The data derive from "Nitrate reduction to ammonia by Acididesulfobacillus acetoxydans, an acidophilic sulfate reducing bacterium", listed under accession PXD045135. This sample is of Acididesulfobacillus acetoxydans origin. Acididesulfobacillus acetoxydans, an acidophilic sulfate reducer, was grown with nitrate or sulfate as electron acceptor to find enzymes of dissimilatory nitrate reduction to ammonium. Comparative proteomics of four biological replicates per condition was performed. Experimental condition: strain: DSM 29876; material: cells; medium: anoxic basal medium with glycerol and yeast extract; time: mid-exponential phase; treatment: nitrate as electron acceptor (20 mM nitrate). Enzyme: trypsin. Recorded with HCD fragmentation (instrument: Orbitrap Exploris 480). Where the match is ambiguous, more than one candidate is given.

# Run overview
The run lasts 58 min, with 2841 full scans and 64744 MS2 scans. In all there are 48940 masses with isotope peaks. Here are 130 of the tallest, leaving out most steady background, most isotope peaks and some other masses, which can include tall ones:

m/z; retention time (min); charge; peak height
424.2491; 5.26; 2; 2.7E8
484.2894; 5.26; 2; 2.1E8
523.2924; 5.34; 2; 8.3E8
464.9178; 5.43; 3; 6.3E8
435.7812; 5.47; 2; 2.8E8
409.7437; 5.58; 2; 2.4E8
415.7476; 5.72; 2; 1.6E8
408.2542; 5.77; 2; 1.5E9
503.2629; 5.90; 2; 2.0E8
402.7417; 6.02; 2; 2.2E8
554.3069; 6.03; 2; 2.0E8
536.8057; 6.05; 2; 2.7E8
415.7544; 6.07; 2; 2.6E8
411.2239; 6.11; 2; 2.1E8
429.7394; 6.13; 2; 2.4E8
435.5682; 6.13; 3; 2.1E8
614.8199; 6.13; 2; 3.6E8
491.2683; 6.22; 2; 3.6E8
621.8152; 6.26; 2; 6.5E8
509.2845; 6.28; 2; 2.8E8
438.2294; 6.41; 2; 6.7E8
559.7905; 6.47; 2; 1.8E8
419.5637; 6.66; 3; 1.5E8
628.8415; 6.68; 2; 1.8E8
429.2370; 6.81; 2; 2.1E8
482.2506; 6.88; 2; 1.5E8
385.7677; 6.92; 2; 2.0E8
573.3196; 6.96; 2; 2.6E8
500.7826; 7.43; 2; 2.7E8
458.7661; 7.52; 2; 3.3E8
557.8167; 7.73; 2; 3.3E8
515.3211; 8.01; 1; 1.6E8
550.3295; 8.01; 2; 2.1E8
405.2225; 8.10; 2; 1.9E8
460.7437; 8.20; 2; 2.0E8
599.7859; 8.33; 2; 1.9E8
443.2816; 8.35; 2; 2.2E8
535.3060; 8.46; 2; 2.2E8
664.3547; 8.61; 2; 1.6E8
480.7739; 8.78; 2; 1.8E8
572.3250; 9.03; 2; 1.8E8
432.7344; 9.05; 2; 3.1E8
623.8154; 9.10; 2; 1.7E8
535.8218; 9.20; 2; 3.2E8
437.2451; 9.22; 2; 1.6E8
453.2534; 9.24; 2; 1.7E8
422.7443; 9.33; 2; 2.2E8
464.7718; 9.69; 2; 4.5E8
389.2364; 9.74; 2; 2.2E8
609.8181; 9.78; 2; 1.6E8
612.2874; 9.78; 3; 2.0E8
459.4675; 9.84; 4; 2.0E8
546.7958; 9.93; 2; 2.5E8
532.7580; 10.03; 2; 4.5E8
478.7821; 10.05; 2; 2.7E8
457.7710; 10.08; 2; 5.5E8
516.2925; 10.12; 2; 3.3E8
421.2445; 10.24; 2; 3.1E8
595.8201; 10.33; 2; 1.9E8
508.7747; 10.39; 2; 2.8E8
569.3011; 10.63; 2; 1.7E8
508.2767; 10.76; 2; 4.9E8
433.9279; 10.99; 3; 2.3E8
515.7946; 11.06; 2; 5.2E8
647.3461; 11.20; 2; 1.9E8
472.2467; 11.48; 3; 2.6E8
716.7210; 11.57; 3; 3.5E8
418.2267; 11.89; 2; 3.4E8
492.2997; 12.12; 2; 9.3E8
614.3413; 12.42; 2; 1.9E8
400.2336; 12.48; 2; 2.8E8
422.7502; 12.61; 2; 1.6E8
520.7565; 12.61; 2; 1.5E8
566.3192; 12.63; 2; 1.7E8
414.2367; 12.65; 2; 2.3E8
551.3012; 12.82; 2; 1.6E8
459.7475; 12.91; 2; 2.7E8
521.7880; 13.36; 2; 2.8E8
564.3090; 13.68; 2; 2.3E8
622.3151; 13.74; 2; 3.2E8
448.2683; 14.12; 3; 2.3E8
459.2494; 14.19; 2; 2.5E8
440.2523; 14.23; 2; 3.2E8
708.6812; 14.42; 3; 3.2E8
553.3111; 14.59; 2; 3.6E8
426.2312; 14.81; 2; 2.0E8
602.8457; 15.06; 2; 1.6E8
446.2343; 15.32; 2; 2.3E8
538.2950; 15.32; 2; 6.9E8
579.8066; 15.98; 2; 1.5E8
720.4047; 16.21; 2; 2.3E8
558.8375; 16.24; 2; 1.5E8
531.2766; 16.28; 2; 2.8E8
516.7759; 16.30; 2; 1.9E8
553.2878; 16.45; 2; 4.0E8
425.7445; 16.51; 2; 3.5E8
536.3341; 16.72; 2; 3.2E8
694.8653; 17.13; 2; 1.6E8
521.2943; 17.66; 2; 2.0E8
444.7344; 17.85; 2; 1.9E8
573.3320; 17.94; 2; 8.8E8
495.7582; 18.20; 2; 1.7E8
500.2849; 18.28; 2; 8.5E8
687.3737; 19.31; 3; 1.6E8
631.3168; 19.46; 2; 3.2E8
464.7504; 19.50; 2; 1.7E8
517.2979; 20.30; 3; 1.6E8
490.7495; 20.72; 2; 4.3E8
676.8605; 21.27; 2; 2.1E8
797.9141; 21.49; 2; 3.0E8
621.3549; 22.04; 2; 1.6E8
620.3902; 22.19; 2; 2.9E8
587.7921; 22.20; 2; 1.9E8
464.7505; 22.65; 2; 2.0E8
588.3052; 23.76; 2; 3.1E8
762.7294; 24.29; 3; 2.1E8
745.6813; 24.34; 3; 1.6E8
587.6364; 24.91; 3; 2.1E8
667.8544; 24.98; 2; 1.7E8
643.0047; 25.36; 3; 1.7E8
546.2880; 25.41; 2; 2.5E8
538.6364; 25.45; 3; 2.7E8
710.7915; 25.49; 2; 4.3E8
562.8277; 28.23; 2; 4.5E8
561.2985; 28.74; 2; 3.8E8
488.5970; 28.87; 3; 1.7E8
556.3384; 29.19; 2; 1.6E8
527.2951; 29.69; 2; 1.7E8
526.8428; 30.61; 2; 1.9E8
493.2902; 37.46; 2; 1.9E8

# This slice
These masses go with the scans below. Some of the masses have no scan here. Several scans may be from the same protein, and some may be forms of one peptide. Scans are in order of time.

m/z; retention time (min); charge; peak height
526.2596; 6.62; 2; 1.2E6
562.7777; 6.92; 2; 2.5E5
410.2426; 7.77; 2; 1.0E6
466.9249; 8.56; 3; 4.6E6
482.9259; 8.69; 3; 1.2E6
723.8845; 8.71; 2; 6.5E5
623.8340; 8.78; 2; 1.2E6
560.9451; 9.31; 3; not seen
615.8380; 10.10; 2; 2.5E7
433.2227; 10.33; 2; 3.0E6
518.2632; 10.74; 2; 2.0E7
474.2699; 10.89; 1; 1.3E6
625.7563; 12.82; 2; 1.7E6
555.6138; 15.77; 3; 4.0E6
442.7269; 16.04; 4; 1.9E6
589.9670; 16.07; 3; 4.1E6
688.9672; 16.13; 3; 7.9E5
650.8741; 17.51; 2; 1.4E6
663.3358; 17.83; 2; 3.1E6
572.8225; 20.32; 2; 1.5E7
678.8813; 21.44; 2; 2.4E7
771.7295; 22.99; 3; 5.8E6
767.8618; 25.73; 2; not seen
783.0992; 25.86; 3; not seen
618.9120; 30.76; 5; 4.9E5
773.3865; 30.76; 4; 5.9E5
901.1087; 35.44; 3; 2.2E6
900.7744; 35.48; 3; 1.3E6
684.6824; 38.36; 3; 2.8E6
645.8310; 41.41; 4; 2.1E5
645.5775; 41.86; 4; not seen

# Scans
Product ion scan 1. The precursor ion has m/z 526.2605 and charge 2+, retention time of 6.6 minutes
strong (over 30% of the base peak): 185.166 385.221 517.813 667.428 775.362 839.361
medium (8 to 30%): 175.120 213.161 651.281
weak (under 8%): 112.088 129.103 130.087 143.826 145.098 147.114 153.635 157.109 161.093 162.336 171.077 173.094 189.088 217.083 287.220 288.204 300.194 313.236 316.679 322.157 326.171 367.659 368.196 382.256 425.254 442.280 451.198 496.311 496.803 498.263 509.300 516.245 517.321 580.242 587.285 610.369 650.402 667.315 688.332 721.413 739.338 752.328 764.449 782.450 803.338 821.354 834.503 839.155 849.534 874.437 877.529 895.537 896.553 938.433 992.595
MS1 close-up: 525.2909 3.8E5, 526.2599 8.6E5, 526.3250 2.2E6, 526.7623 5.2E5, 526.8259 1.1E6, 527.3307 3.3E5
Leading candidate: LVSTAEEM(ox)R [high]
Interpreted peaks: 185.166 is a2 | 839.361 is y7 | 775.362 is y7-64 | 213.161 is b2 | 175.120 is y1 | 651.281 is y5 | 752.328 is y6 | 580.242 is y4 | 587.285 is y5-64 | 688.332 is y6-64 | 938.433 is y8 | 157.109 is y1-18 | 112.088 is imm. R-17 | 874.437 is y8-64 | 516.245 is y4-64 | 451.198 is y3 | 322.157 is y2 | 300.194 is b3 | 821.354 is y7-18 | 367.659 is y6-18^2+
Probable second peptide in the scan: RLDPKPGLR, charge 2, m/z 526.32; its peaks: 288.204 is y2 | 385.221 is b3 | 442.280 is y4 | 610.369 is b5 | 667.428 is y6 | 764.449 is b7 | 877.529 is b8 | 895.537 is y8

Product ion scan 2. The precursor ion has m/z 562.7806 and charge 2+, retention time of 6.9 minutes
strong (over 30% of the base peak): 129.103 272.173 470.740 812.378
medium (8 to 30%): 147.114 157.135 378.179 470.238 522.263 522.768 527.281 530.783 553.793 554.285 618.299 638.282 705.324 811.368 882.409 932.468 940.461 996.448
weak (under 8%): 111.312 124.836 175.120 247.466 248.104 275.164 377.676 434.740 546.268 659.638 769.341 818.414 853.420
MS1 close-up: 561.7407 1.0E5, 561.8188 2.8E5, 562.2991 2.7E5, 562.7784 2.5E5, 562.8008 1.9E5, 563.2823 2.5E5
Leading candidate: KNLMGDAM(ox)TK [fairly high]
Interpreted peaks: 129.103 is y1-18 | 996.448 is y9 | 638.282 is y6 | 882.409 is y8 | 705.324 is y7-64 | 470.238 is b4-17 | 147.114 is y1

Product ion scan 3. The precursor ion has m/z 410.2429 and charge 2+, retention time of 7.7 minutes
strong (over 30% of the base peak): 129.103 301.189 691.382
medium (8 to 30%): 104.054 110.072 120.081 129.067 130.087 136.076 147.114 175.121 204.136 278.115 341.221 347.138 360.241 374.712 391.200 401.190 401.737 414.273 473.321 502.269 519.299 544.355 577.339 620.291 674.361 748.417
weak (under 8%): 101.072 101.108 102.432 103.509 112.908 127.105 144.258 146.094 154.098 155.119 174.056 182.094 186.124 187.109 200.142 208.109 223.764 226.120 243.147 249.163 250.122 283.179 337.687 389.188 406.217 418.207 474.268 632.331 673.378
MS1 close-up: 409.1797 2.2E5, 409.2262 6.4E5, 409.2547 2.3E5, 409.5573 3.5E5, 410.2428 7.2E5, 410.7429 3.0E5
Leading candidate: KNYLPGK [high]
Interpreted peaks: 301.189 is y3 | 129.103 is y1-18 | 691.382 is y6 | 136.076 is imm. Y | 147.114 is y1 | 204.136 is y2 | 519.299 is b4 | 130.087 is y1-17 | 577.339 is y5 | 391.200 is int(NYL) | 502.269 is b4-17 | 278.115 is int(NY) | 674.361 is y6-17 | 414.273 is y4 | 389.188 is b3-17 | 226.120 is b2-17 | 101.108 is a1 | 673.378 is b6 | 243.147 is b2 | 250.122 is int(NY-28) | 283.179 is y3-18 | 186.124 is y2-18 | 406.217 is b3 | 187.109 is y2-17

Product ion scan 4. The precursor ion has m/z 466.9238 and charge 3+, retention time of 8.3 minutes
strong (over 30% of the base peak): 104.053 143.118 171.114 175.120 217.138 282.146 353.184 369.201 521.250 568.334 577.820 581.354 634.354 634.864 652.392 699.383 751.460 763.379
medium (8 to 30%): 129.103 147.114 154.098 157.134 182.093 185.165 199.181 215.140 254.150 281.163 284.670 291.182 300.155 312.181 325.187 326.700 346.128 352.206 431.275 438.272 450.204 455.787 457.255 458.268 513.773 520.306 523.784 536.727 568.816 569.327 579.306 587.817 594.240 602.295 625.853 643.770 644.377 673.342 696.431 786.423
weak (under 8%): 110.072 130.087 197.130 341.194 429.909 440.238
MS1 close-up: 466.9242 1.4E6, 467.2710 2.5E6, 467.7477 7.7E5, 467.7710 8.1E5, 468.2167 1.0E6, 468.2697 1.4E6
Leading candidate: MLDETLKHAGRK [high]
Interpreted peaks: 577.820 is y10^2+ | 217.138 is a2 | 104.053 is imm. M | 568.334 is y5 | 129.103 is y1-18 | 520.306 is y9^2+ | 696.431 is y6 | 431.275 is y4 | 455.787 is y8^2+ | 346.128 is int(DET) | 568.816 is y10-18^2+ | 284.670 is y5^2+ | 147.114 is y1 | 625.853 is y11-17^2+ | 110.072 is imm. H | 130.087 is y1-17

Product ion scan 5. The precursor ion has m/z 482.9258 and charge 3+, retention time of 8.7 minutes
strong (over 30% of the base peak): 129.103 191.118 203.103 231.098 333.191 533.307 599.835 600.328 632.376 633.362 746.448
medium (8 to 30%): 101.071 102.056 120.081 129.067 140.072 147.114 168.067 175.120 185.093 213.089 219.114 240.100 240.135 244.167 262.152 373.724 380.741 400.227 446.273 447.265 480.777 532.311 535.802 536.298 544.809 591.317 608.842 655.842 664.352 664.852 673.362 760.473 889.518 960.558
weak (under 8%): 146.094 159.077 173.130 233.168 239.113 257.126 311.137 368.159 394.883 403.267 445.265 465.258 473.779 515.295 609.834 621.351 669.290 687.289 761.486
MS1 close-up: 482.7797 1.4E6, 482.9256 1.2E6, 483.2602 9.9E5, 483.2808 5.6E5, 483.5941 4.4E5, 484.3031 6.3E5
Leading candidate: TEQQAEKVSLASR [high]
Interpreted peaks: 600.328 is y11-17^2+ | 533.307 is y5 | 203.103 is a2 | 599.835 is y11-18^2+ | 632.376 is y6 | 231.098 is b2 | 333.191 is y3 | 673.362 is y12^2+ | 536.298 is y10-17^2+ | 608.842 is y11^2+ | 446.273 is y4 | 760.473 is y7 | 960.558 is y9 | 101.071 is imm. Q | 535.802 is y10-18^2+ | 480.777 is y9^2+ | 380.741 is y7^2+ | 889.518 is y8 | 102.056 is imm. E | 544.809 is y10^2+ | 175.120 is y1 | 664.852 is y12-17^2+ | 664.352 is y12-18^2+ | 213.089 is b2-18 | 262.152 is y2 | 159.077 is int(AS) | 687.289 is b6 | 257.126 is int(QQ) | 669.290 is b6-18 | 515.295 is y5-18 | 445.265 is y8^2+
Probable second peptide in the scan: AFLTEKGAK, charge 2, m/z 482.78; its peaks: 147.114 is y1 | 219.114 is b2 | 403.267 is y4 | 532.311 is y5 | 633.362 is y6 | 746.448 is y7

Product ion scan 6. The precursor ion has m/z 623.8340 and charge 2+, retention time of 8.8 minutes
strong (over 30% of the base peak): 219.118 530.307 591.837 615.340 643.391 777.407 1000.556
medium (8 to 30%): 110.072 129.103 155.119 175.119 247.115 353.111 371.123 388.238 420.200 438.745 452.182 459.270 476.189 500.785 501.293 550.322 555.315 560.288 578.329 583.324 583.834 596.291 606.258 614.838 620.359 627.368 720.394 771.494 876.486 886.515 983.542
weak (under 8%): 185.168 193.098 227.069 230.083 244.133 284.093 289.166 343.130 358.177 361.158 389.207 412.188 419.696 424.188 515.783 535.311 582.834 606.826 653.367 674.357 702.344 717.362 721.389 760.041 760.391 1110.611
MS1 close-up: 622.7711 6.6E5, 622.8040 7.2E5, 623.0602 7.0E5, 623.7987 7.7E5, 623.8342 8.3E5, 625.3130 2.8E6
Leading candidate: M(ox)VNDKLAAVNR [high]
Interpreted peaks: 591.837 is p-64^2+ | 643.391 is y6 | 530.307 is y5 | 1000.556 is y9 | 219.118 is a2 | 771.494 is y7 | 175.119 is y1 | 886.515 is y8 | 500.785 is y9^2+ | 459.270 is y4 | 614.838 is p-18^2+ | 983.542 is y9-17 | 247.115 is b2 | 550.322 is y10^2+ | 388.238 is y3 | 476.189 is b4 | 289.166 is y2 | 653.367 is b6-64 | 361.158 is b3 | 717.362 is b6 | 412.188 is b4-64 | 358.177 is int(NDK)

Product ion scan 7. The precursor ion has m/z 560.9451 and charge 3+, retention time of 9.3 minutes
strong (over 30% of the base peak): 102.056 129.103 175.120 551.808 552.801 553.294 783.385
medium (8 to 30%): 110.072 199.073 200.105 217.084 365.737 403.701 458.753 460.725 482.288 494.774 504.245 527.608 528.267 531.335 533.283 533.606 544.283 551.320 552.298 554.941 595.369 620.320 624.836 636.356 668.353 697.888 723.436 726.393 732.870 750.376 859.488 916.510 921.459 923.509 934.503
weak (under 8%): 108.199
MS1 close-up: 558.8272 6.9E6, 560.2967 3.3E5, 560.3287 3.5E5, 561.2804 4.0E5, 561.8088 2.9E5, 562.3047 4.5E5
Leading candidate: ESESM(ox)LEEAKEKVR [high]
Interpreted peaks: 175.120 is y1 | 102.056 is a1 | 668.353 is y11^2+ | 636.356 is y11-64^2+ | 199.073 is b2-18 | 551.320 is y9^2+ | 365.737 is y6^2+ | 624.836 is y10^2+ | 494.774 is y8^2+ | 859.488 is y7 | 732.870 is y12^2+ | 554.941 is p-18^3+ | 217.084 is b2 | 531.335 is y4

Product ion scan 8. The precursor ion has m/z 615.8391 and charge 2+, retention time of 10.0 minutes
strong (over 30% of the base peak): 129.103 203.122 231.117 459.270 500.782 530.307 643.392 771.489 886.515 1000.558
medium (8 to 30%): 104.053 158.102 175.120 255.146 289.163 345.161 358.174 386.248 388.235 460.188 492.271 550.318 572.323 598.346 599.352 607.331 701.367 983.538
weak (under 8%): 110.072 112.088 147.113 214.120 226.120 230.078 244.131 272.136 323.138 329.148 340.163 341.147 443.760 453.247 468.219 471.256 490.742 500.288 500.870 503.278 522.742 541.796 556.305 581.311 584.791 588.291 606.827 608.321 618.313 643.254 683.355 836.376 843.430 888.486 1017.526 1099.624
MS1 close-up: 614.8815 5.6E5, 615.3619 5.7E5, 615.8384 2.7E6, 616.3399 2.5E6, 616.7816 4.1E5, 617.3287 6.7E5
Compared with scan 6, the neutral mass is about 15.99 Da lighter. Shared peaks include scan 6's y4, y5, y6, y7, y8, y9, y9^2+ and y10^2+. Shifted by that mass: that scan's b2 to 231.117, b3 to 345.161, b4 to 460.188, b6 to 701.367.
Leading candidate: MVNDKLAAVNR [high]
Interpreted peaks: 643.392 is y6 | 530.307 is y5 | 203.122 is a2 | 1000.558 is y9 | 500.782 is y9^2+ | 771.489 is y7 | 231.117 is b2 | 459.270 is y4 | 886.515 is y8 | 550.318 is y10^2+ | 104.053 is imm. M | 175.120 is y1 | 460.188 is b4 | 701.367 is b6 | 345.161 is b3 | 386.248 is y7^2+ | 983.538 is y9-17 | 492.271 is y9-17^2+ | 358.174 is int(NDK) | 388.235 is y3 | 289.163 is y2 | 1099.624 is y10 | 683.355 is b6-18 | 606.827 is p-18^2+ | 230.078 is int(ND) | 272.136 is y2-17 | 443.760 is y8^2+ | 244.131 is int(DK) | 214.120 is int(VN) | 471.256 is int(NDKL) | 329.148 is int(VND) | 112.088 is imm. R-17

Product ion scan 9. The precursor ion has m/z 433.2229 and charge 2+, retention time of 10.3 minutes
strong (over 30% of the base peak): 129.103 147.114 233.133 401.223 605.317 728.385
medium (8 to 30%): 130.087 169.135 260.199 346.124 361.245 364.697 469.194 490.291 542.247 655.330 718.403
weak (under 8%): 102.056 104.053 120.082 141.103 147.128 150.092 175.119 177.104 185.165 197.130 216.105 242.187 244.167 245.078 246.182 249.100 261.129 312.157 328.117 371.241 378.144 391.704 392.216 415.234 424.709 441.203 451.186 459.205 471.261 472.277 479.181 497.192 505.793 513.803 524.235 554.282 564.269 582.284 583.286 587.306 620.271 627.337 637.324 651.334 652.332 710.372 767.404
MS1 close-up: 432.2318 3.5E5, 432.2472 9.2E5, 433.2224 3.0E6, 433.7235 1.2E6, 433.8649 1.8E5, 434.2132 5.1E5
Leading candidate: M(ox)LDETLK [high]
Interpreted peaks: 401.223 is p-64^2+ | 605.317 is y5 | 147.114 is y1 | 129.103 is y1-18 | 233.133 is a2 | 130.087 is y1-17 | 718.403 is y6 | 490.291 is y4 | 542.247 is b5-64 | 260.199 is y2 | 361.245 is y3 | 655.330 is b6-64 | 346.124 is int(DET) | 441.203 is b4-64 | 472.277 is y4-18 | 261.129 is b2 | 102.056 is imm. E | 424.709 is p-17^2+ | 587.306 is y5-18 | 328.117 is int(DET-18) | 104.053 is imm. M | 312.157 is b3-64 | 242.187 is y2-18 | 197.130 is b2-64

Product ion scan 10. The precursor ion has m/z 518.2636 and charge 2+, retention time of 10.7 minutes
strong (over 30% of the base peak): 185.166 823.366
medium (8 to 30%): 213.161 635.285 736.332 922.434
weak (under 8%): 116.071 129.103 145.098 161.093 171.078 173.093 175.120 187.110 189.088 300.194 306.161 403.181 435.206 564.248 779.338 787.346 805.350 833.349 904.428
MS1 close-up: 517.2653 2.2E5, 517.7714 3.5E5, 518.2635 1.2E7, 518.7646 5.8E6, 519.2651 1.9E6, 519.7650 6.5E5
Compared with scan 1, this peptide measures about 15.99 Da lighter. Recurring here: that scan's b2, b3 and y1. Moved by the same mass: scan 1's y2 to 306.161, y3 to 435.206, y4 to 564.248, y5 to 635.285, y6 to 736.332.
Leading candidate: LVSTAEEMR [high]
Interpreted peaks: 823.366 is y7 | 185.166 is a2 | 213.161 is b2 | 635.285 is y5 | 736.332 is y6 | 922.434 is y8 | 564.248 is y4 | 306.161 is y2 | 435.206 is y3 | 805.350 is y7-18 | 175.120 is y1 | 189.088 is int(ST) | 300.194 is b3 | 145.098 is int(TA-28) | 403.181 is y7-18^2+ | 171.078 is int(ST-18) | 161.093 is int(ST-28) | 173.093 is int(TA) | 187.110 is int(VS) | 904.428 is y8-18

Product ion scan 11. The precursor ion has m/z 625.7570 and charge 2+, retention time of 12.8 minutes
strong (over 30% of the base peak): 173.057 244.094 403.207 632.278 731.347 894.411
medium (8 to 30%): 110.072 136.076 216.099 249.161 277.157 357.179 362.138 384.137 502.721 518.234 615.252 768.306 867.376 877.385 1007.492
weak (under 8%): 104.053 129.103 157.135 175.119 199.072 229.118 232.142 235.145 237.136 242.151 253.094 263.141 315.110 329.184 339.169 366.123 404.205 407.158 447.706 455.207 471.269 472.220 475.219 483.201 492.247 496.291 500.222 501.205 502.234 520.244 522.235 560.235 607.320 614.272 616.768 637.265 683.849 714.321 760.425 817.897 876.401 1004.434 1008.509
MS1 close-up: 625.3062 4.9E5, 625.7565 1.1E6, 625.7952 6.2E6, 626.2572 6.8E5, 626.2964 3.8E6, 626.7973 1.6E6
Leading candidate: MDHVMDEMSR [fairly high]
Interpreted peaks: 768.306 is y6 | 867.376 is y7 | 502.721 is y8^2+ | 384.137 is b3 | 110.072 is imm. H | 175.119 is y1 | 637.265 is y5 | 522.235 is y4 | 483.201 is b4 | 104.053 is imm. M | 560.235 is y9^2+ | 366.123 is b3-18 | 455.207 is a4 | 1004.434 is y8
Probable second peptide in the scan: DGALYVNNGNGR, charge 2, m/z 625.30; its peaks: 173.057 is b2 | 232.142 is y2 | 244.094 is b3 | 357.179 is b4 | 403.207 is y4 | 520.244 is b5

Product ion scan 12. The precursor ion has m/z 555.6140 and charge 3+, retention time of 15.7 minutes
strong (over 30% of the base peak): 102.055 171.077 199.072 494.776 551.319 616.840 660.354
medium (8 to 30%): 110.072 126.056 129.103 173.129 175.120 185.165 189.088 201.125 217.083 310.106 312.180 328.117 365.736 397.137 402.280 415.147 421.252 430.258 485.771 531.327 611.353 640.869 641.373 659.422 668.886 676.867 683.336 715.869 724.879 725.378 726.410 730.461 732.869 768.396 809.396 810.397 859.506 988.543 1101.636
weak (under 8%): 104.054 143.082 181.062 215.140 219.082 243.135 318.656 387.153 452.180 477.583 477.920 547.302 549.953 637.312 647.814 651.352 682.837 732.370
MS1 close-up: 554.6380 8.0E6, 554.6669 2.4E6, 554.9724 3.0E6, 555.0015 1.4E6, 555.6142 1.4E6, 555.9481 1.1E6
Compared with scan 7, the neutral mass is about 15.99 Da lighter. The peaks in common include scan 7's b2, y1, y4, y6^2+, y7, y8^2+ and y9^2+. Shifted by that mass, divided by the ion's charge: that scan's y10^2+ to 616.840, y11^2+ to 660.354, y12^2+ to 724.879.
Leading candidate: ESESMLEEAKEKVR [high]
Interpreted peaks: 551.319 is y9^2+ | 660.354 is y11^2+ | 616.840 is y10^2+ | 102.055 is a1 | 494.776 is y8^2+ | 199.072 is b2-18 | 485.771 is y8-18^2+ | 725.378 is y12^2+ isotope | 724.879 is y12^2+ | 988.543 is y8 | 175.120 is y1 | 715.869 is y12-18^2+ | 415.147 is b4-18 | 730.461 is y6 | 859.506 is y7 | 217.083 is b2 | 531.327 is y4 | 768.396 is y13^2+ | 189.088 is a2 | 659.422 is y5 | 421.252 is y7-18^2+ | 402.280 is y3 | 328.117 is b3-18 | 430.258 is y7^2+ | 365.736 is y6^2+ | 1101.636 is y9 | 104.054 is imm. M | 219.082 is int(SM) | 243.135 is int(LE) | 651.352 is y11-18^2+ | 215.140 is int(LE-28)

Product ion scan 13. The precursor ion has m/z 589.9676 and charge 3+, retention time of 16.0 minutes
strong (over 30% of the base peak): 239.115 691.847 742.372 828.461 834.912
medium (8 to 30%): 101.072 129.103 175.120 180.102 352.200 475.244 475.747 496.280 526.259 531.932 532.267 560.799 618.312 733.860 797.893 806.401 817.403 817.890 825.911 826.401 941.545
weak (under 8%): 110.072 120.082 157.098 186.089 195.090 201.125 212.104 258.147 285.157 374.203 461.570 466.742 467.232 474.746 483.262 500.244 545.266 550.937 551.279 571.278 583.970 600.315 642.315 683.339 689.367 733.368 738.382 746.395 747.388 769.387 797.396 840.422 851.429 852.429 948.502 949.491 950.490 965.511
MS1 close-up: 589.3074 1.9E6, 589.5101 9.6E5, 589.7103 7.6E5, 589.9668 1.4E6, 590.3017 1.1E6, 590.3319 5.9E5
Leading candidate: VGQTFDEAFRNAKER [high]
Interpreted peaks: 834.912 is y14^2+ | 742.372 is y12^2+ | 691.847 is y11^2+ | 826.401 is y14-17^2+ | 618.312 is y10^2+ | 560.799 is y9^2+ | 101.072 is imm. Q | 806.401 is y13^2+ | 129.103 is a2 | 175.120 is y1 | 797.893 is y13-17^2+ | 496.280 is y8^2+ | 825.911 is y14-18^2+ | 733.860 is y12-17^2+ | 157.098 is b2 | 120.082 is imm. F | 285.157 is b3 | 600.315 is y5-17 | 733.368 is y12-18^2+ | 797.396 is b14^2+ | 186.089 is int(GQ) | 683.339 is y11-17^2+ | 258.147 is int(KE)

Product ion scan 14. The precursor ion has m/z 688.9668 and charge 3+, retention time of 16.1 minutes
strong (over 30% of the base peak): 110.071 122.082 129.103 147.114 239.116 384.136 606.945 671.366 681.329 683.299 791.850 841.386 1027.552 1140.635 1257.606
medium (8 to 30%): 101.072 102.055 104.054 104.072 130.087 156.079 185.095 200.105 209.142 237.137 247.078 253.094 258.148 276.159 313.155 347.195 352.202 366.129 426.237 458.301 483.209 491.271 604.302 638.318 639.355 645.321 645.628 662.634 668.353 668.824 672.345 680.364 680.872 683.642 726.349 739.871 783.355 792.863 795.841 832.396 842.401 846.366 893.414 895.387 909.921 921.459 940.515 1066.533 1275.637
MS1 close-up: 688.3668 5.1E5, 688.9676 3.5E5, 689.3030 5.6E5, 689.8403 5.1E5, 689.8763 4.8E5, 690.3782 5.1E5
Against scan 11, the neutral mass is about 814.38 Da heavier. The peaks in common include that scan's b3 and b4. Shifted by that mass, divided by the ion's charge: that scan's y8^2+ to 909.921 (y15^2+ here).
Leading candidate: MDHVMDEMSRTEQQAEK [high]
Interpreted peaks: 791.850 is y13^2+ | 606.945 is y15^3+ | 384.136 is b3 | 841.386 is y14^2+ | 129.103 is y1-18 | 110.071 is imm. H | 683.299 is p-17^3+ | 147.114 is y1 | 483.209 is b4 | 668.824 is y11^2+ | 101.072 is imm. Q | 130.087 is y1-17 | 104.054 is imm. M | 276.159 is y2 | 783.355 is y13-17^2+ | 795.841 is b13^2+ | 347.195 is y3 | 604.302 is y10^2+ | 258.148 is y2-18 | 832.396 is y14-18^2+ | 909.921 is y15^2+ | 366.129 is b3-18 | 102.055 is imm. E | 895.387 is b15^2+ | 247.078 is b2

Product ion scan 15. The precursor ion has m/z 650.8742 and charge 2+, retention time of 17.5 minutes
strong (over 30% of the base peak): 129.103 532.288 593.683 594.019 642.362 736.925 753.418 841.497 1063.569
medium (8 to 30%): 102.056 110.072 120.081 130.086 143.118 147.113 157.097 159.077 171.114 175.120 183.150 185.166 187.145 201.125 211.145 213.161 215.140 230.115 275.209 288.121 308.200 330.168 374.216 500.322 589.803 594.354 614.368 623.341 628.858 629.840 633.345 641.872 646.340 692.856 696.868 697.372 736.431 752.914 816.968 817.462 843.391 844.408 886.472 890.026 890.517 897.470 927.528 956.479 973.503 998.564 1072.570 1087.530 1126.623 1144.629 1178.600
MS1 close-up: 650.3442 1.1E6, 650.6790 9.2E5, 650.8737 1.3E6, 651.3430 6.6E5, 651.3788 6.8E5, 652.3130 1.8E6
Leading candidate: RTITQVVEAAGR [fairly high]
Interpreted peaks: 642.362 is p-17^2+ | 175.120 is y1 | 641.872 is p-18^2+ | 1144.629 is y11 | 374.216 is y4 | 927.528 is b8 | 1126.623 is b11 | 102.056 is imm. E | 998.564 is b9
Probable second peptide in the scan: GVTGEITIDPNTHNPQKK, charge 3, m/z 650.34; its peaks: 147.113 is y1 | 157.097 is b2 | 275.209 is y2 | 500.322 is y4 | 614.368 is y5 | 1063.569 is y9 | 1178.600 is y10

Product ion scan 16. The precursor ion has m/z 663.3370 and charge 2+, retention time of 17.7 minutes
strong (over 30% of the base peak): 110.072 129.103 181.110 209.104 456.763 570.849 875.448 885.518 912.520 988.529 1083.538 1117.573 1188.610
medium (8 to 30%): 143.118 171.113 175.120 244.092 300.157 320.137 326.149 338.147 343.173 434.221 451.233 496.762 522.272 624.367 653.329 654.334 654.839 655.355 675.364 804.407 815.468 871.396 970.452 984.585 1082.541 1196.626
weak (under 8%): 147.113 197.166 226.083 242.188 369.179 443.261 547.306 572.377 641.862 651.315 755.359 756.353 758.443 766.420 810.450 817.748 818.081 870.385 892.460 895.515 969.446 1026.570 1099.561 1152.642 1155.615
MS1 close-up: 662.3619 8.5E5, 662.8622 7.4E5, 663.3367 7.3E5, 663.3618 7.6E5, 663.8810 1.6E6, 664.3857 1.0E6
Leading candidate: HAELAEQLGMAR [high]
Interpreted peaks: 1117.573 is y10 | 110.072 is imm. H | 209.104 is b2 | 1188.610 is y11 | 875.448 is y8 | 988.529 is y9 | 181.110 is a2 | 143.118 is int(LG-28) | 654.839 is p-18^2+ isotope | 654.334 is p-18^2+ | 175.120 is y1 | 171.113 is int(LG) | 320.137 is b3-18 | 338.147 is b3 | 804.407 is y7 | 451.233 is b4 | 675.364 is y6 | 522.272 is b5 | 434.221 is y4 | 547.306 is y5 | 1099.561 is y10-18 | 892.460 is b8 | 651.315 is b6
Probable second peptide in the scan: ADRVPSLALGTAR, charge 2, m/z 663.88; its peaks: 343.173 is b3 | 810.450 is b8 | 885.518 is y9 | 984.585 is y10 | 1152.642 is b12

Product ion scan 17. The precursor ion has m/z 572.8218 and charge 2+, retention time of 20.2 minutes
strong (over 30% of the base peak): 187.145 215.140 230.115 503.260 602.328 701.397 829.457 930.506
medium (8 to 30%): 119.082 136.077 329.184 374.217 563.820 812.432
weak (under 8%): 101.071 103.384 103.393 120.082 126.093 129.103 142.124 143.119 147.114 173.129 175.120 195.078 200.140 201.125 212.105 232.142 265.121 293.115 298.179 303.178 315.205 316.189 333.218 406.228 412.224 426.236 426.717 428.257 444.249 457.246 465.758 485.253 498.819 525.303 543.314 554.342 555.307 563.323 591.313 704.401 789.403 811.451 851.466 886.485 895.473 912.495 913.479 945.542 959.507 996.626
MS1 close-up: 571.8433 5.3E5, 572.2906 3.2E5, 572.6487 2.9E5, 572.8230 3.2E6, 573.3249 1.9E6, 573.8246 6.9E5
Leading candidate: TITQVVEAAGR [high]
Interpreted peaks: 930.506 is y9 | 187.145 is a2 | 602.328 is y6 | 701.397 is y7 | 215.140 is b2 | 230.115 is int(TQ) | 503.260 is y5 | 829.457 is y8 | 374.217 is y4 | 329.184 is int(TQV) | 563.820 is p-18^2+ | 812.432 is y8-17 | 101.071 is imm. Q | 316.189 is b3 | 406.228 is y8-18^2+ | 426.236 is b4-18 | 444.249 is b4 | 457.246 is y9-17^2+ | 303.178 is y3 | 543.314 is b5 | 212.105 is int(TQ-18) | 175.120 is y1 | 232.142 is y2 | 465.758 is y9^2+ | 298.179 is b3-18 | 525.303 is b5-18 | 913.479 is y9-17 | 912.495 is y9-18 | 485.253 is y5-18 | 811.451 is y8-18
Probable second peptide in the scan: YEFIGNSSVK, charge 2, m/z 572.29; its peaks: 147.114 is y1 | 293.115 is b2 | 333.218 is y3 | 591.313 is y6 | 704.401 is y7 | 851.466 is y8

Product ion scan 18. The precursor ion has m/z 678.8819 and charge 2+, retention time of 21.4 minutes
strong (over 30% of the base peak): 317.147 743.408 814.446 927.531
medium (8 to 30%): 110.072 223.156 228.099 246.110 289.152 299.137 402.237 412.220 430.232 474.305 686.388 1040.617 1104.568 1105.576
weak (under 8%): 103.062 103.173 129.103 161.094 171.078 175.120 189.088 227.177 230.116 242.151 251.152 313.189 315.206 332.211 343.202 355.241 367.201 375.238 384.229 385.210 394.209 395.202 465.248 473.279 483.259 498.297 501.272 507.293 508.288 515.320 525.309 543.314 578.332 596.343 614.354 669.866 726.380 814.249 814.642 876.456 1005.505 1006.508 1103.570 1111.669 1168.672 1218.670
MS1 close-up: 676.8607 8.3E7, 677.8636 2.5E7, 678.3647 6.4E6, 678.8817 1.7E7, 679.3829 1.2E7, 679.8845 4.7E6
Leading candidate: STGAILAGPDVVTR [high]
Interpreted peaks: 814.446 is y8 | 743.408 is y7 | 927.531 is y9 | 317.147 is b4 | 1040.617 is y10 | 686.388 is y6 | 430.232 is b5 | 246.110 is b3 | 412.220 is b5-18 | 228.099 is b3-18 | 474.305 is y4 | 402.237 is a5 | 289.152 is a4 | 299.137 is b4-18 | 1168.672 is y12 | 242.151 is int(GAI) | 525.309 is b6-18 | 543.314 is b6 | 175.120 is y1 | 189.088 is b2 | 161.094 is a2 | 515.320 is a6 | 230.116 is int(TGA) | 375.238 is y3 | 596.343 is b7-18 | 343.202 is int(TGAI) | 726.380 is y7-17 | 614.354 is b7 | 227.177 is int(IL) | 171.078 is b2-18

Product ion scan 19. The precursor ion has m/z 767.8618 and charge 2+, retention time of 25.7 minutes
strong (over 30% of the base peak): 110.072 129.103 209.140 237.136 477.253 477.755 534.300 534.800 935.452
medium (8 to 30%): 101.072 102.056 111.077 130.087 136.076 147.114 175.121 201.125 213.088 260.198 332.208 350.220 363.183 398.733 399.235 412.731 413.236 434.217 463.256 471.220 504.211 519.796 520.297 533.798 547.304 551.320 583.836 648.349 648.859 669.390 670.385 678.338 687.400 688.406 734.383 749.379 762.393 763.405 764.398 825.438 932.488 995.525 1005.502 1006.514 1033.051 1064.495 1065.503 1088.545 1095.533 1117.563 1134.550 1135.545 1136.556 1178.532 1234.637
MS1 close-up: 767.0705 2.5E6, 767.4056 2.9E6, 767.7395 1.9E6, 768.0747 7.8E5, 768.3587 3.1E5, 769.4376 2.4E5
Leading candidate: EVQNEGEAMLAGMR [fairly high]
Interpreted peaks: 935.452 is y9 | 1178.532 is y11 | 101.072 is imm. Q | 201.125 is a2 | 749.379 is y7 | 363.183 is y3 | 547.304 is y5 | 678.338 is y6 | 102.056 is a1 | 175.121 is y1 | 471.220 is b4 | 1064.495 is y10 | 434.217 is y4
Probable second peptide in the scan: HVLHTVHELVEGNAPDYQIK, charge 3, m/z 767.07; its peaks: 147.114 is y1 | 237.136 is b2 | 260.198 is y2 | 350.220 is b3 | 551.320 is y4 | 687.400 is b6 | 763.405 is y6 | 1005.502 is y9 | 1134.550 is y10

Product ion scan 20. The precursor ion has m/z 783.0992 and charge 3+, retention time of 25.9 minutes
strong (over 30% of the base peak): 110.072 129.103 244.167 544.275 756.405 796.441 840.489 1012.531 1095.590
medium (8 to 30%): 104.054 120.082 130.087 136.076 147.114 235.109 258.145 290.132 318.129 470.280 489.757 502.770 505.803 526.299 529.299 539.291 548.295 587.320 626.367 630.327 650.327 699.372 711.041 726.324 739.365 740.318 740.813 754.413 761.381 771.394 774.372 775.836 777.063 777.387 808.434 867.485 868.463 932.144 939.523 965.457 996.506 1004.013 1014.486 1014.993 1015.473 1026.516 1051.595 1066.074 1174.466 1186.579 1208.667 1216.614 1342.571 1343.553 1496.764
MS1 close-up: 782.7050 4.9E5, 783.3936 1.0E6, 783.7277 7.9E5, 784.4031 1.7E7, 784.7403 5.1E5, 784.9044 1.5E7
Leading candidate: RVEIQPGDTVIISANPIPGNEK [fairly high]
Interpreted peaks: 544.275 is y5 | 129.103 is y1-18 | 1095.590 is b10 | 868.463 is y8 | 626.367 is b5 | 754.413 is y7 | 539.291 is b10-18^2+ | 147.114 is y1 | 1208.667 is b11 | 996.506 is b9 | 1026.516 is y10 | 130.087 is y1-17 | 548.295 is b10^2+ | 489.757 is b9-18^2+ | 258.145 is y2-18

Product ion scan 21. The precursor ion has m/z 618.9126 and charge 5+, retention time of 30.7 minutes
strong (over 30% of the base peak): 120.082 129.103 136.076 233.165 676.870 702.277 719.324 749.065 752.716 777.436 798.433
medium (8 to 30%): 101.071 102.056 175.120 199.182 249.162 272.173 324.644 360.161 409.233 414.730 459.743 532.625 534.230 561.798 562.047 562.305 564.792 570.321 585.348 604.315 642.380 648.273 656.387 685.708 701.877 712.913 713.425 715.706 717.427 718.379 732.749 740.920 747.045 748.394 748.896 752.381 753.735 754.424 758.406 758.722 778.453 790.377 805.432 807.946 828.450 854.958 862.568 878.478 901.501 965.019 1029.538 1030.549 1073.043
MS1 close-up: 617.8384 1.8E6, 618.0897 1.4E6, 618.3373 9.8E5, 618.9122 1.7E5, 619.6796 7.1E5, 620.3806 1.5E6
Leading candidate: QNYQNAVQSEENAVIKDMSIYQKHPR [high]
Interpreted peaks: 136.076 is imm. Y | 719.324 is b6 | 702.277 is b6-17 | 758.406 is y12^2+ | 715.706 is y18^3+ | 648.273 is b5 | 701.877 is y11^2+ | 175.120 is y1 | 828.450 is y6 | 101.071 is a1 | 414.730 is y6^2+ | 807.946 is y13^2+ | 102.056 is imm. E | 1073.043 is y18^2+ | 409.233 is y3 | 534.230 is b4 | 1029.538 is y17^2+ | 272.173 is y2 | 965.019 is y16^2+

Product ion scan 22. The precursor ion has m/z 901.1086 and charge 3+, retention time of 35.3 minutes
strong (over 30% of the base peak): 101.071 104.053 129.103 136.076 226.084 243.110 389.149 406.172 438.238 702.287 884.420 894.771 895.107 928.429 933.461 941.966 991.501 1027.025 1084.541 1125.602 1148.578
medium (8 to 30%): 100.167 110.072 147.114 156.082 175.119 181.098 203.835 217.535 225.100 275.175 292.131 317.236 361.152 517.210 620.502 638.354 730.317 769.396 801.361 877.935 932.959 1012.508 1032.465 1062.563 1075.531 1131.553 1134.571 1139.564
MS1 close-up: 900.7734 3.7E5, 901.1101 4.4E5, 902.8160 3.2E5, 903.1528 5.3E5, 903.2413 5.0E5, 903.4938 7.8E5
Leading candidate: QNYQNAVQSEENAVIKDMSIYQK picked at isotope +1 [medium]; or QNYQN(deam)AVQSEENAVIKDMSIYQK [very low]
The extra dalton could be deamidation or an isotope peak.
Interpreted peaks, assuming the first: 895.107 is p-17^3+ | 136.076 is imm. Y | 129.103 is y1-18 | 702.287 is b6-17 | 933.461 is y16-17^2+ | 991.501 is y17^2+ | 894.771 is p-18^3+ | 406.172 is b3 | 243.110 is b2 | 928.429 is b8-18 | 941.966 is y16^2+ | 438.238 is y3 | 1027.025 is y18^2+ | 884.420 is y7 | 389.149 is b3-17 | 226.084 is b2-17 | 1125.602 is y9 | 104.053 is imm. M | 101.071 is a1 | 1075.531 is y19-17^2+ | 877.935 is y15^2+ | 769.396 is y6 | 1139.564 is y20-17^2+ | 1012.508 is y8 | 517.210 is b4-17 | 801.361 is b7-17 | 638.354 is y5 | 292.131 is int(YQ) | 932.959 is y16-18^2+ | 147.114 is y1 | 225.100 is b2-18 | 275.175 is y2

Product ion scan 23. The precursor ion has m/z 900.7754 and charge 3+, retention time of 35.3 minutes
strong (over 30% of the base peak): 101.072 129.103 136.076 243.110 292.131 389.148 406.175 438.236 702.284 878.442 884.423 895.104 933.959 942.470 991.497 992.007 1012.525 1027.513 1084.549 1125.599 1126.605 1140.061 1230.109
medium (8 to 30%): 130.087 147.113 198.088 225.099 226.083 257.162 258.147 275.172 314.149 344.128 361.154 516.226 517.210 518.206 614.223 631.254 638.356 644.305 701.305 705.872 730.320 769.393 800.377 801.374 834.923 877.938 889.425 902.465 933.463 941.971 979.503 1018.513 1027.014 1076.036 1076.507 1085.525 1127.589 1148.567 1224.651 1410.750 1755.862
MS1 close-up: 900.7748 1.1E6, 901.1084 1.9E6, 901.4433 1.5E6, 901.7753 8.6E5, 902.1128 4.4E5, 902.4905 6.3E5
Leading candidate: QNYQNAVQSEENAVIKDMSIYQK [high]
Interpreted peaks: 136.076 is imm. Y | 895.104 is p-17^3+ | 702.284 is b6-17 | 933.959 is y16-17^2+ isotope | 243.110 is b2 | 1027.513 is y18^2+ isotope | 406.175 is b3 | 389.148 is b3-17 | 438.236 is y3 | 101.072 is a1 | 1012.525 is y8 | 1126.605 is y9 isotope | 129.103 is y1-18 | 884.423 is y7 | 1125.599 is y9 | 292.131 is int(YQ) | 991.497 is y17^2+ | 933.463 is y16-17^2+ | 631.254 is b5-17 | 941.971 is y16^2+ | 147.113 is y1 | 769.393 is y6 | 226.083 is b2-17 | 1027.014 is y18^2+ | 257.162 is y2-18 | 275.172 is y2 | 258.147 is y2-17 | 225.099 is b2-18 | 516.226 is b4-18 | 638.356 is y5 | 517.210 is b4-17 | 130.087 is y1-17 | 314.149 is int(QNA) | 1018.513 is y18-17^2+ | 877.938 is y15^2+ | 800.377 is b7-18 | 701.305 is b6-18

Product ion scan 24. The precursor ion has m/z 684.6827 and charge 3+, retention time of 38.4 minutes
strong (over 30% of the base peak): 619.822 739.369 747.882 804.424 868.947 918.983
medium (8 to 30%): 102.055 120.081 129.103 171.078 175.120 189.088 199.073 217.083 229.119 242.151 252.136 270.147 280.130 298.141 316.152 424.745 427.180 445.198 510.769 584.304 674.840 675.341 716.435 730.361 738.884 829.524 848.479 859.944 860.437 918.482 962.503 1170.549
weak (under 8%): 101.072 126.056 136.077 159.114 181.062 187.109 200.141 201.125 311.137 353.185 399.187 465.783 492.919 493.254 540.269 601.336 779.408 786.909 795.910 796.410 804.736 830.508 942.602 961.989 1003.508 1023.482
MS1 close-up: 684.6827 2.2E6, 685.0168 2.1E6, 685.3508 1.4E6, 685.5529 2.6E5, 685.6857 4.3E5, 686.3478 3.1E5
Leading candidate: ESVELQQAFGDMVSSLRR [high]
Interpreted peaks: 747.882 is y13^2+ | 804.424 is y14^2+ | 868.947 is y15^2+ | 619.822 is y11^2+ | 739.369 is y13-17^2+ | 918.983 is y16^2+ isotope | 584.304 is y10^2+ | 298.141 is b3-18 | 860.437 is y15-17^2+ | 675.341 is y12-17^2+ | 427.180 is b4-18 | 918.482 is y16^2+ | 229.119 is int(VE) | 102.055 is a1 | 199.073 is b2-18 | 859.944 is y15-18^2+ | 510.769 is y9^2+ | 424.745 is y7^2+ | 175.120 is y1 | 738.884 is y13-18^2+ | 217.083 is b2 | 848.479 is y7 | 674.840 is y12-18^2+ | 189.088 is a2 | 120.081 is imm. F | 316.152 is b3 | 445.198 is b4 | 101.072 is imm. Q | 961.989 is y17^2+ | 159.114 is int(SV-28) | 796.410 is y14-17^2+ isotope | 1003.508 is y9-17 | 540.269 is b5-18 | 201.125 is int(SL) | 795.910 is y14-17^2+ | 187.109 is int(SV)
Probable second peptide in the scan: LGANAILGVSLAAAK, charge 2, m/z 684.92; its peaks: 242.151 is b3 | 716.435 is y8 | 829.524 is y9 | 942.602 is y10

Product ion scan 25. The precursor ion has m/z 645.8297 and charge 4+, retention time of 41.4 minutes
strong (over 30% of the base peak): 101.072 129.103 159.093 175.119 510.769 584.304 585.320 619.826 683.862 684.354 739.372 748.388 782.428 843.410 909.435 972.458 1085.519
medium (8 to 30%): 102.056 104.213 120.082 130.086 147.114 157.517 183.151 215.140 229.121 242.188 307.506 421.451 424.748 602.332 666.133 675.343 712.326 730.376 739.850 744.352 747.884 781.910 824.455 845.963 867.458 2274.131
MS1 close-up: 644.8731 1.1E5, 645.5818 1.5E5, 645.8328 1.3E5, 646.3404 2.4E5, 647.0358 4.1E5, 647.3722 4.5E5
Leading candidate: AWNRESVELQQAFGDMVSSLRR picked at isotope +1 [fairly high]
Interpreted peaks: 683.862 is y12^2+ | 619.826 is y11^2+ | 972.458 is b8 | 584.304 is y10^2+ | 748.388 is y13^2+ isotope | 843.410 is b7 | 175.119 is y1 | 510.769 is y9^2+ | 739.372 is y13-17^2+ | 101.072 is imm. Q | 1085.519 is b9 | 159.093 is imm. W | 102.056 is imm. E | 120.082 is imm. F | 744.352 is b6 | 675.343 is y12-17^2+ | 424.748 is y7^2+ | 747.884 is y13^2+ | 229.121 is int(VE)

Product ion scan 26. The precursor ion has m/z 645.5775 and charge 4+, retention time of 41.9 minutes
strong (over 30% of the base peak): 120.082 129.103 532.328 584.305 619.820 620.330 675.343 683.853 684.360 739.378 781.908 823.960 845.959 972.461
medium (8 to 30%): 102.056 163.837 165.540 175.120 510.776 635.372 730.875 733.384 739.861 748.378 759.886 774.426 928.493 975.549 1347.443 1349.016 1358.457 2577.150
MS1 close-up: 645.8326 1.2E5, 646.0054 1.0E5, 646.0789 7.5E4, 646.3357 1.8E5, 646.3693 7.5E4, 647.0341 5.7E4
Compared with scan 24, the neutral mass is about 527.25 Da heavier. The peaks in common include scan 24's y1, y9^2+, y10^2+ and y11^2+. Moved by the same mass: that scan's b4 to 972.461 (b8 here).
Leading candidate: AWNRESVELQQAFGDMVSSLRR [fairly high]
Interpreted peaks: 619.820 is y11^2+ | 972.461 is b8 | 584.305 is y10^2+ | 684.360 is y12^2+ isotope | 683.853 is y12^2+ | 675.343 is y12-17^2+ | 739.378 is y13-17^2+ | 120.082 is imm. F | 510.776 is y9^2+ | 175.120 is y1 | 102.056 is imm. E

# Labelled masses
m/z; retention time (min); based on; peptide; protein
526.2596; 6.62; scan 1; LVSTAEEM(ox)R; Methyl-accepting chemotaxis (MCP) signaling domain protein (A0A8S0VVJ5)
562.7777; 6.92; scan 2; KNLMGDAM(ox)TK; Methyl-accepting chemotaxis (MCP) signaling domain protein (A0A8S0VVJ5)
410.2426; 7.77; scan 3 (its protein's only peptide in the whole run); KNYLPGK; 4-hydroxybutyrate coenzyme A transferase (A0A8S0X752) (rests on one peptide)
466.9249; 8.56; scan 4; MLDETLKHAGRK; 50S ribosomal protein L30e-like (A0A8S0Y1Z5)
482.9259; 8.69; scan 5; TEQQAEKVSLASR; Methyl-accepting chemotaxis (MCP) signaling domain protein (A0A8S0VVJ5)
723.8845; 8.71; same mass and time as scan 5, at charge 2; TEQQAEKVSLASR; Methyl-accepting chemotaxis (MCP) signaling domain protein (A0A8S0VVJ5)
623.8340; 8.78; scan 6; M(ox)VNDKLAAVNR; Methyl-accepting chemotaxis (MCP) signaling domain protein (A0A8S0VVJ5)
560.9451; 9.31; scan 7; ESESM(ox)LEEAKEKVR; rnj
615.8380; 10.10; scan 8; MVNDKLAAVNR; Methyl-accepting chemotaxis (MCP) signaling domain protein (A0A8S0VVJ5)
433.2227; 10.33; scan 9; M(ox)LDETLK; 50S ribosomal protein L30e-like (A0A8S0Y1Z5)
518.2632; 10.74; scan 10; LVSTAEEMR; Methyl-accepting chemotaxis (MCP) signaling domain protein (A0A8S0VVJ5)
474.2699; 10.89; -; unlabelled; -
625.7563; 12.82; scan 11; MDHVMDEMSR; Methyl-accepting chemotaxis (MCP) signaling domain protein (A0A8S0VVJ5)
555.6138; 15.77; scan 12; ESESMLEEAKEKVR; rnj
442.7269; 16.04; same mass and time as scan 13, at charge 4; VGQTFDEAFRNAKER; rnj
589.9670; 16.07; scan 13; VGQTFDEAFRNAKER; rnj
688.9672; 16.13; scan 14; MDHVMDEMSRTEQQAEK; Methyl-accepting chemotaxis (MCP) signaling domain protein (A0A8S0VVJ5)
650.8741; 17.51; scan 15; RTITQVVEAAGR; Methyl-accepting chemotaxis (MCP) signaling domain protein (A0A8S0VVJ5)
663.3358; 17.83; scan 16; HAELAEQLGMAR; rnj
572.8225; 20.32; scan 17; TITQVVEAAGR; Methyl-accepting chemotaxis (MCP) signaling domain protein (A0A8S0VVJ5)
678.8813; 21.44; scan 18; STGAILAGPDVVTR; rnj
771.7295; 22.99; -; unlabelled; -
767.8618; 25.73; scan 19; EVQNEGEAMLAGMR; Methyl-accepting chemotaxis (MCP) signaling domain protein (A0A8S0VVJ5)
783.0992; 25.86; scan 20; RVEIQPGDTVIISANPIPGNEK; rnj
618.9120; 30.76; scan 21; QNYQNAVQSEENAVIKDMSIYQKHPR; Methyl-accepting chemotaxis (MCP) signaling domain protein (A0A8S0VVJ5)
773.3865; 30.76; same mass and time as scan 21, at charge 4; QNYQNAVQSEENAVIKDMSIYQKHPR; Methyl-accepting chemotaxis (MCP) signaling domain protein (A0A8S0VVJ5)
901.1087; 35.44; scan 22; QNYQNAVQSEENAVIKDMSIYQK picked at isotope +1 (uncertain); Methyl-accepting chemotaxis (MCP) signaling domain protein (A0A8S0VVJ5)
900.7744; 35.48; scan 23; QNYQNAVQSEENAVIKDMSIYQK; Methyl-accepting chemotaxis (MCP) signaling domain protein (A0A8S0VVJ5)
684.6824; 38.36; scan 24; ESVELQQAFGDMVSSLRR; Methyl-accepting chemotaxis (MCP) signaling domain protein (A0A8S0VVJ5)
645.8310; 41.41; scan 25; AWNRESVELQQAFGDMVSSLRR picked at isotope +1; Methyl-accepting chemotaxis (MCP) signaling domain protein (A0A8S0VVJ5)
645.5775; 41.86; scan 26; AWNRESVELQQAFGDMVSSLRR; Methyl-accepting chemotaxis (MCP) signaling domain protein (A0A8S0VVJ5)

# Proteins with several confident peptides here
- Scans 1, 2, 5, 6, 8, 10, 11, 14, 15, 17, 19, 21, 22, 23, 24, 25 and 26: 13 peptides of Methyl-accepting chemotaxis (MCP) signaling domain protein (DEACI_0269, A0A8S0VVJ5). These scans cover residues 85-110, 149-158, 169-179, 247-288, 326-348 and 510-523 of its 576 residues.
- Scans 4 and 9: 2 peptides of 50S ribosomal protein L30e-like (DEACI_0787, A0A8S0Y1Z5). These scans cover residues 1-12 of its 85 residues.
- Scans 7, 12, 13, 16, 18 and 20: 5 peptides of Ribonuclease J (rnj, A0A8S0W4M4). These scans cover residues 209-223, 316-337, 397-408, 474-487 and 494-507 of its 554 residues.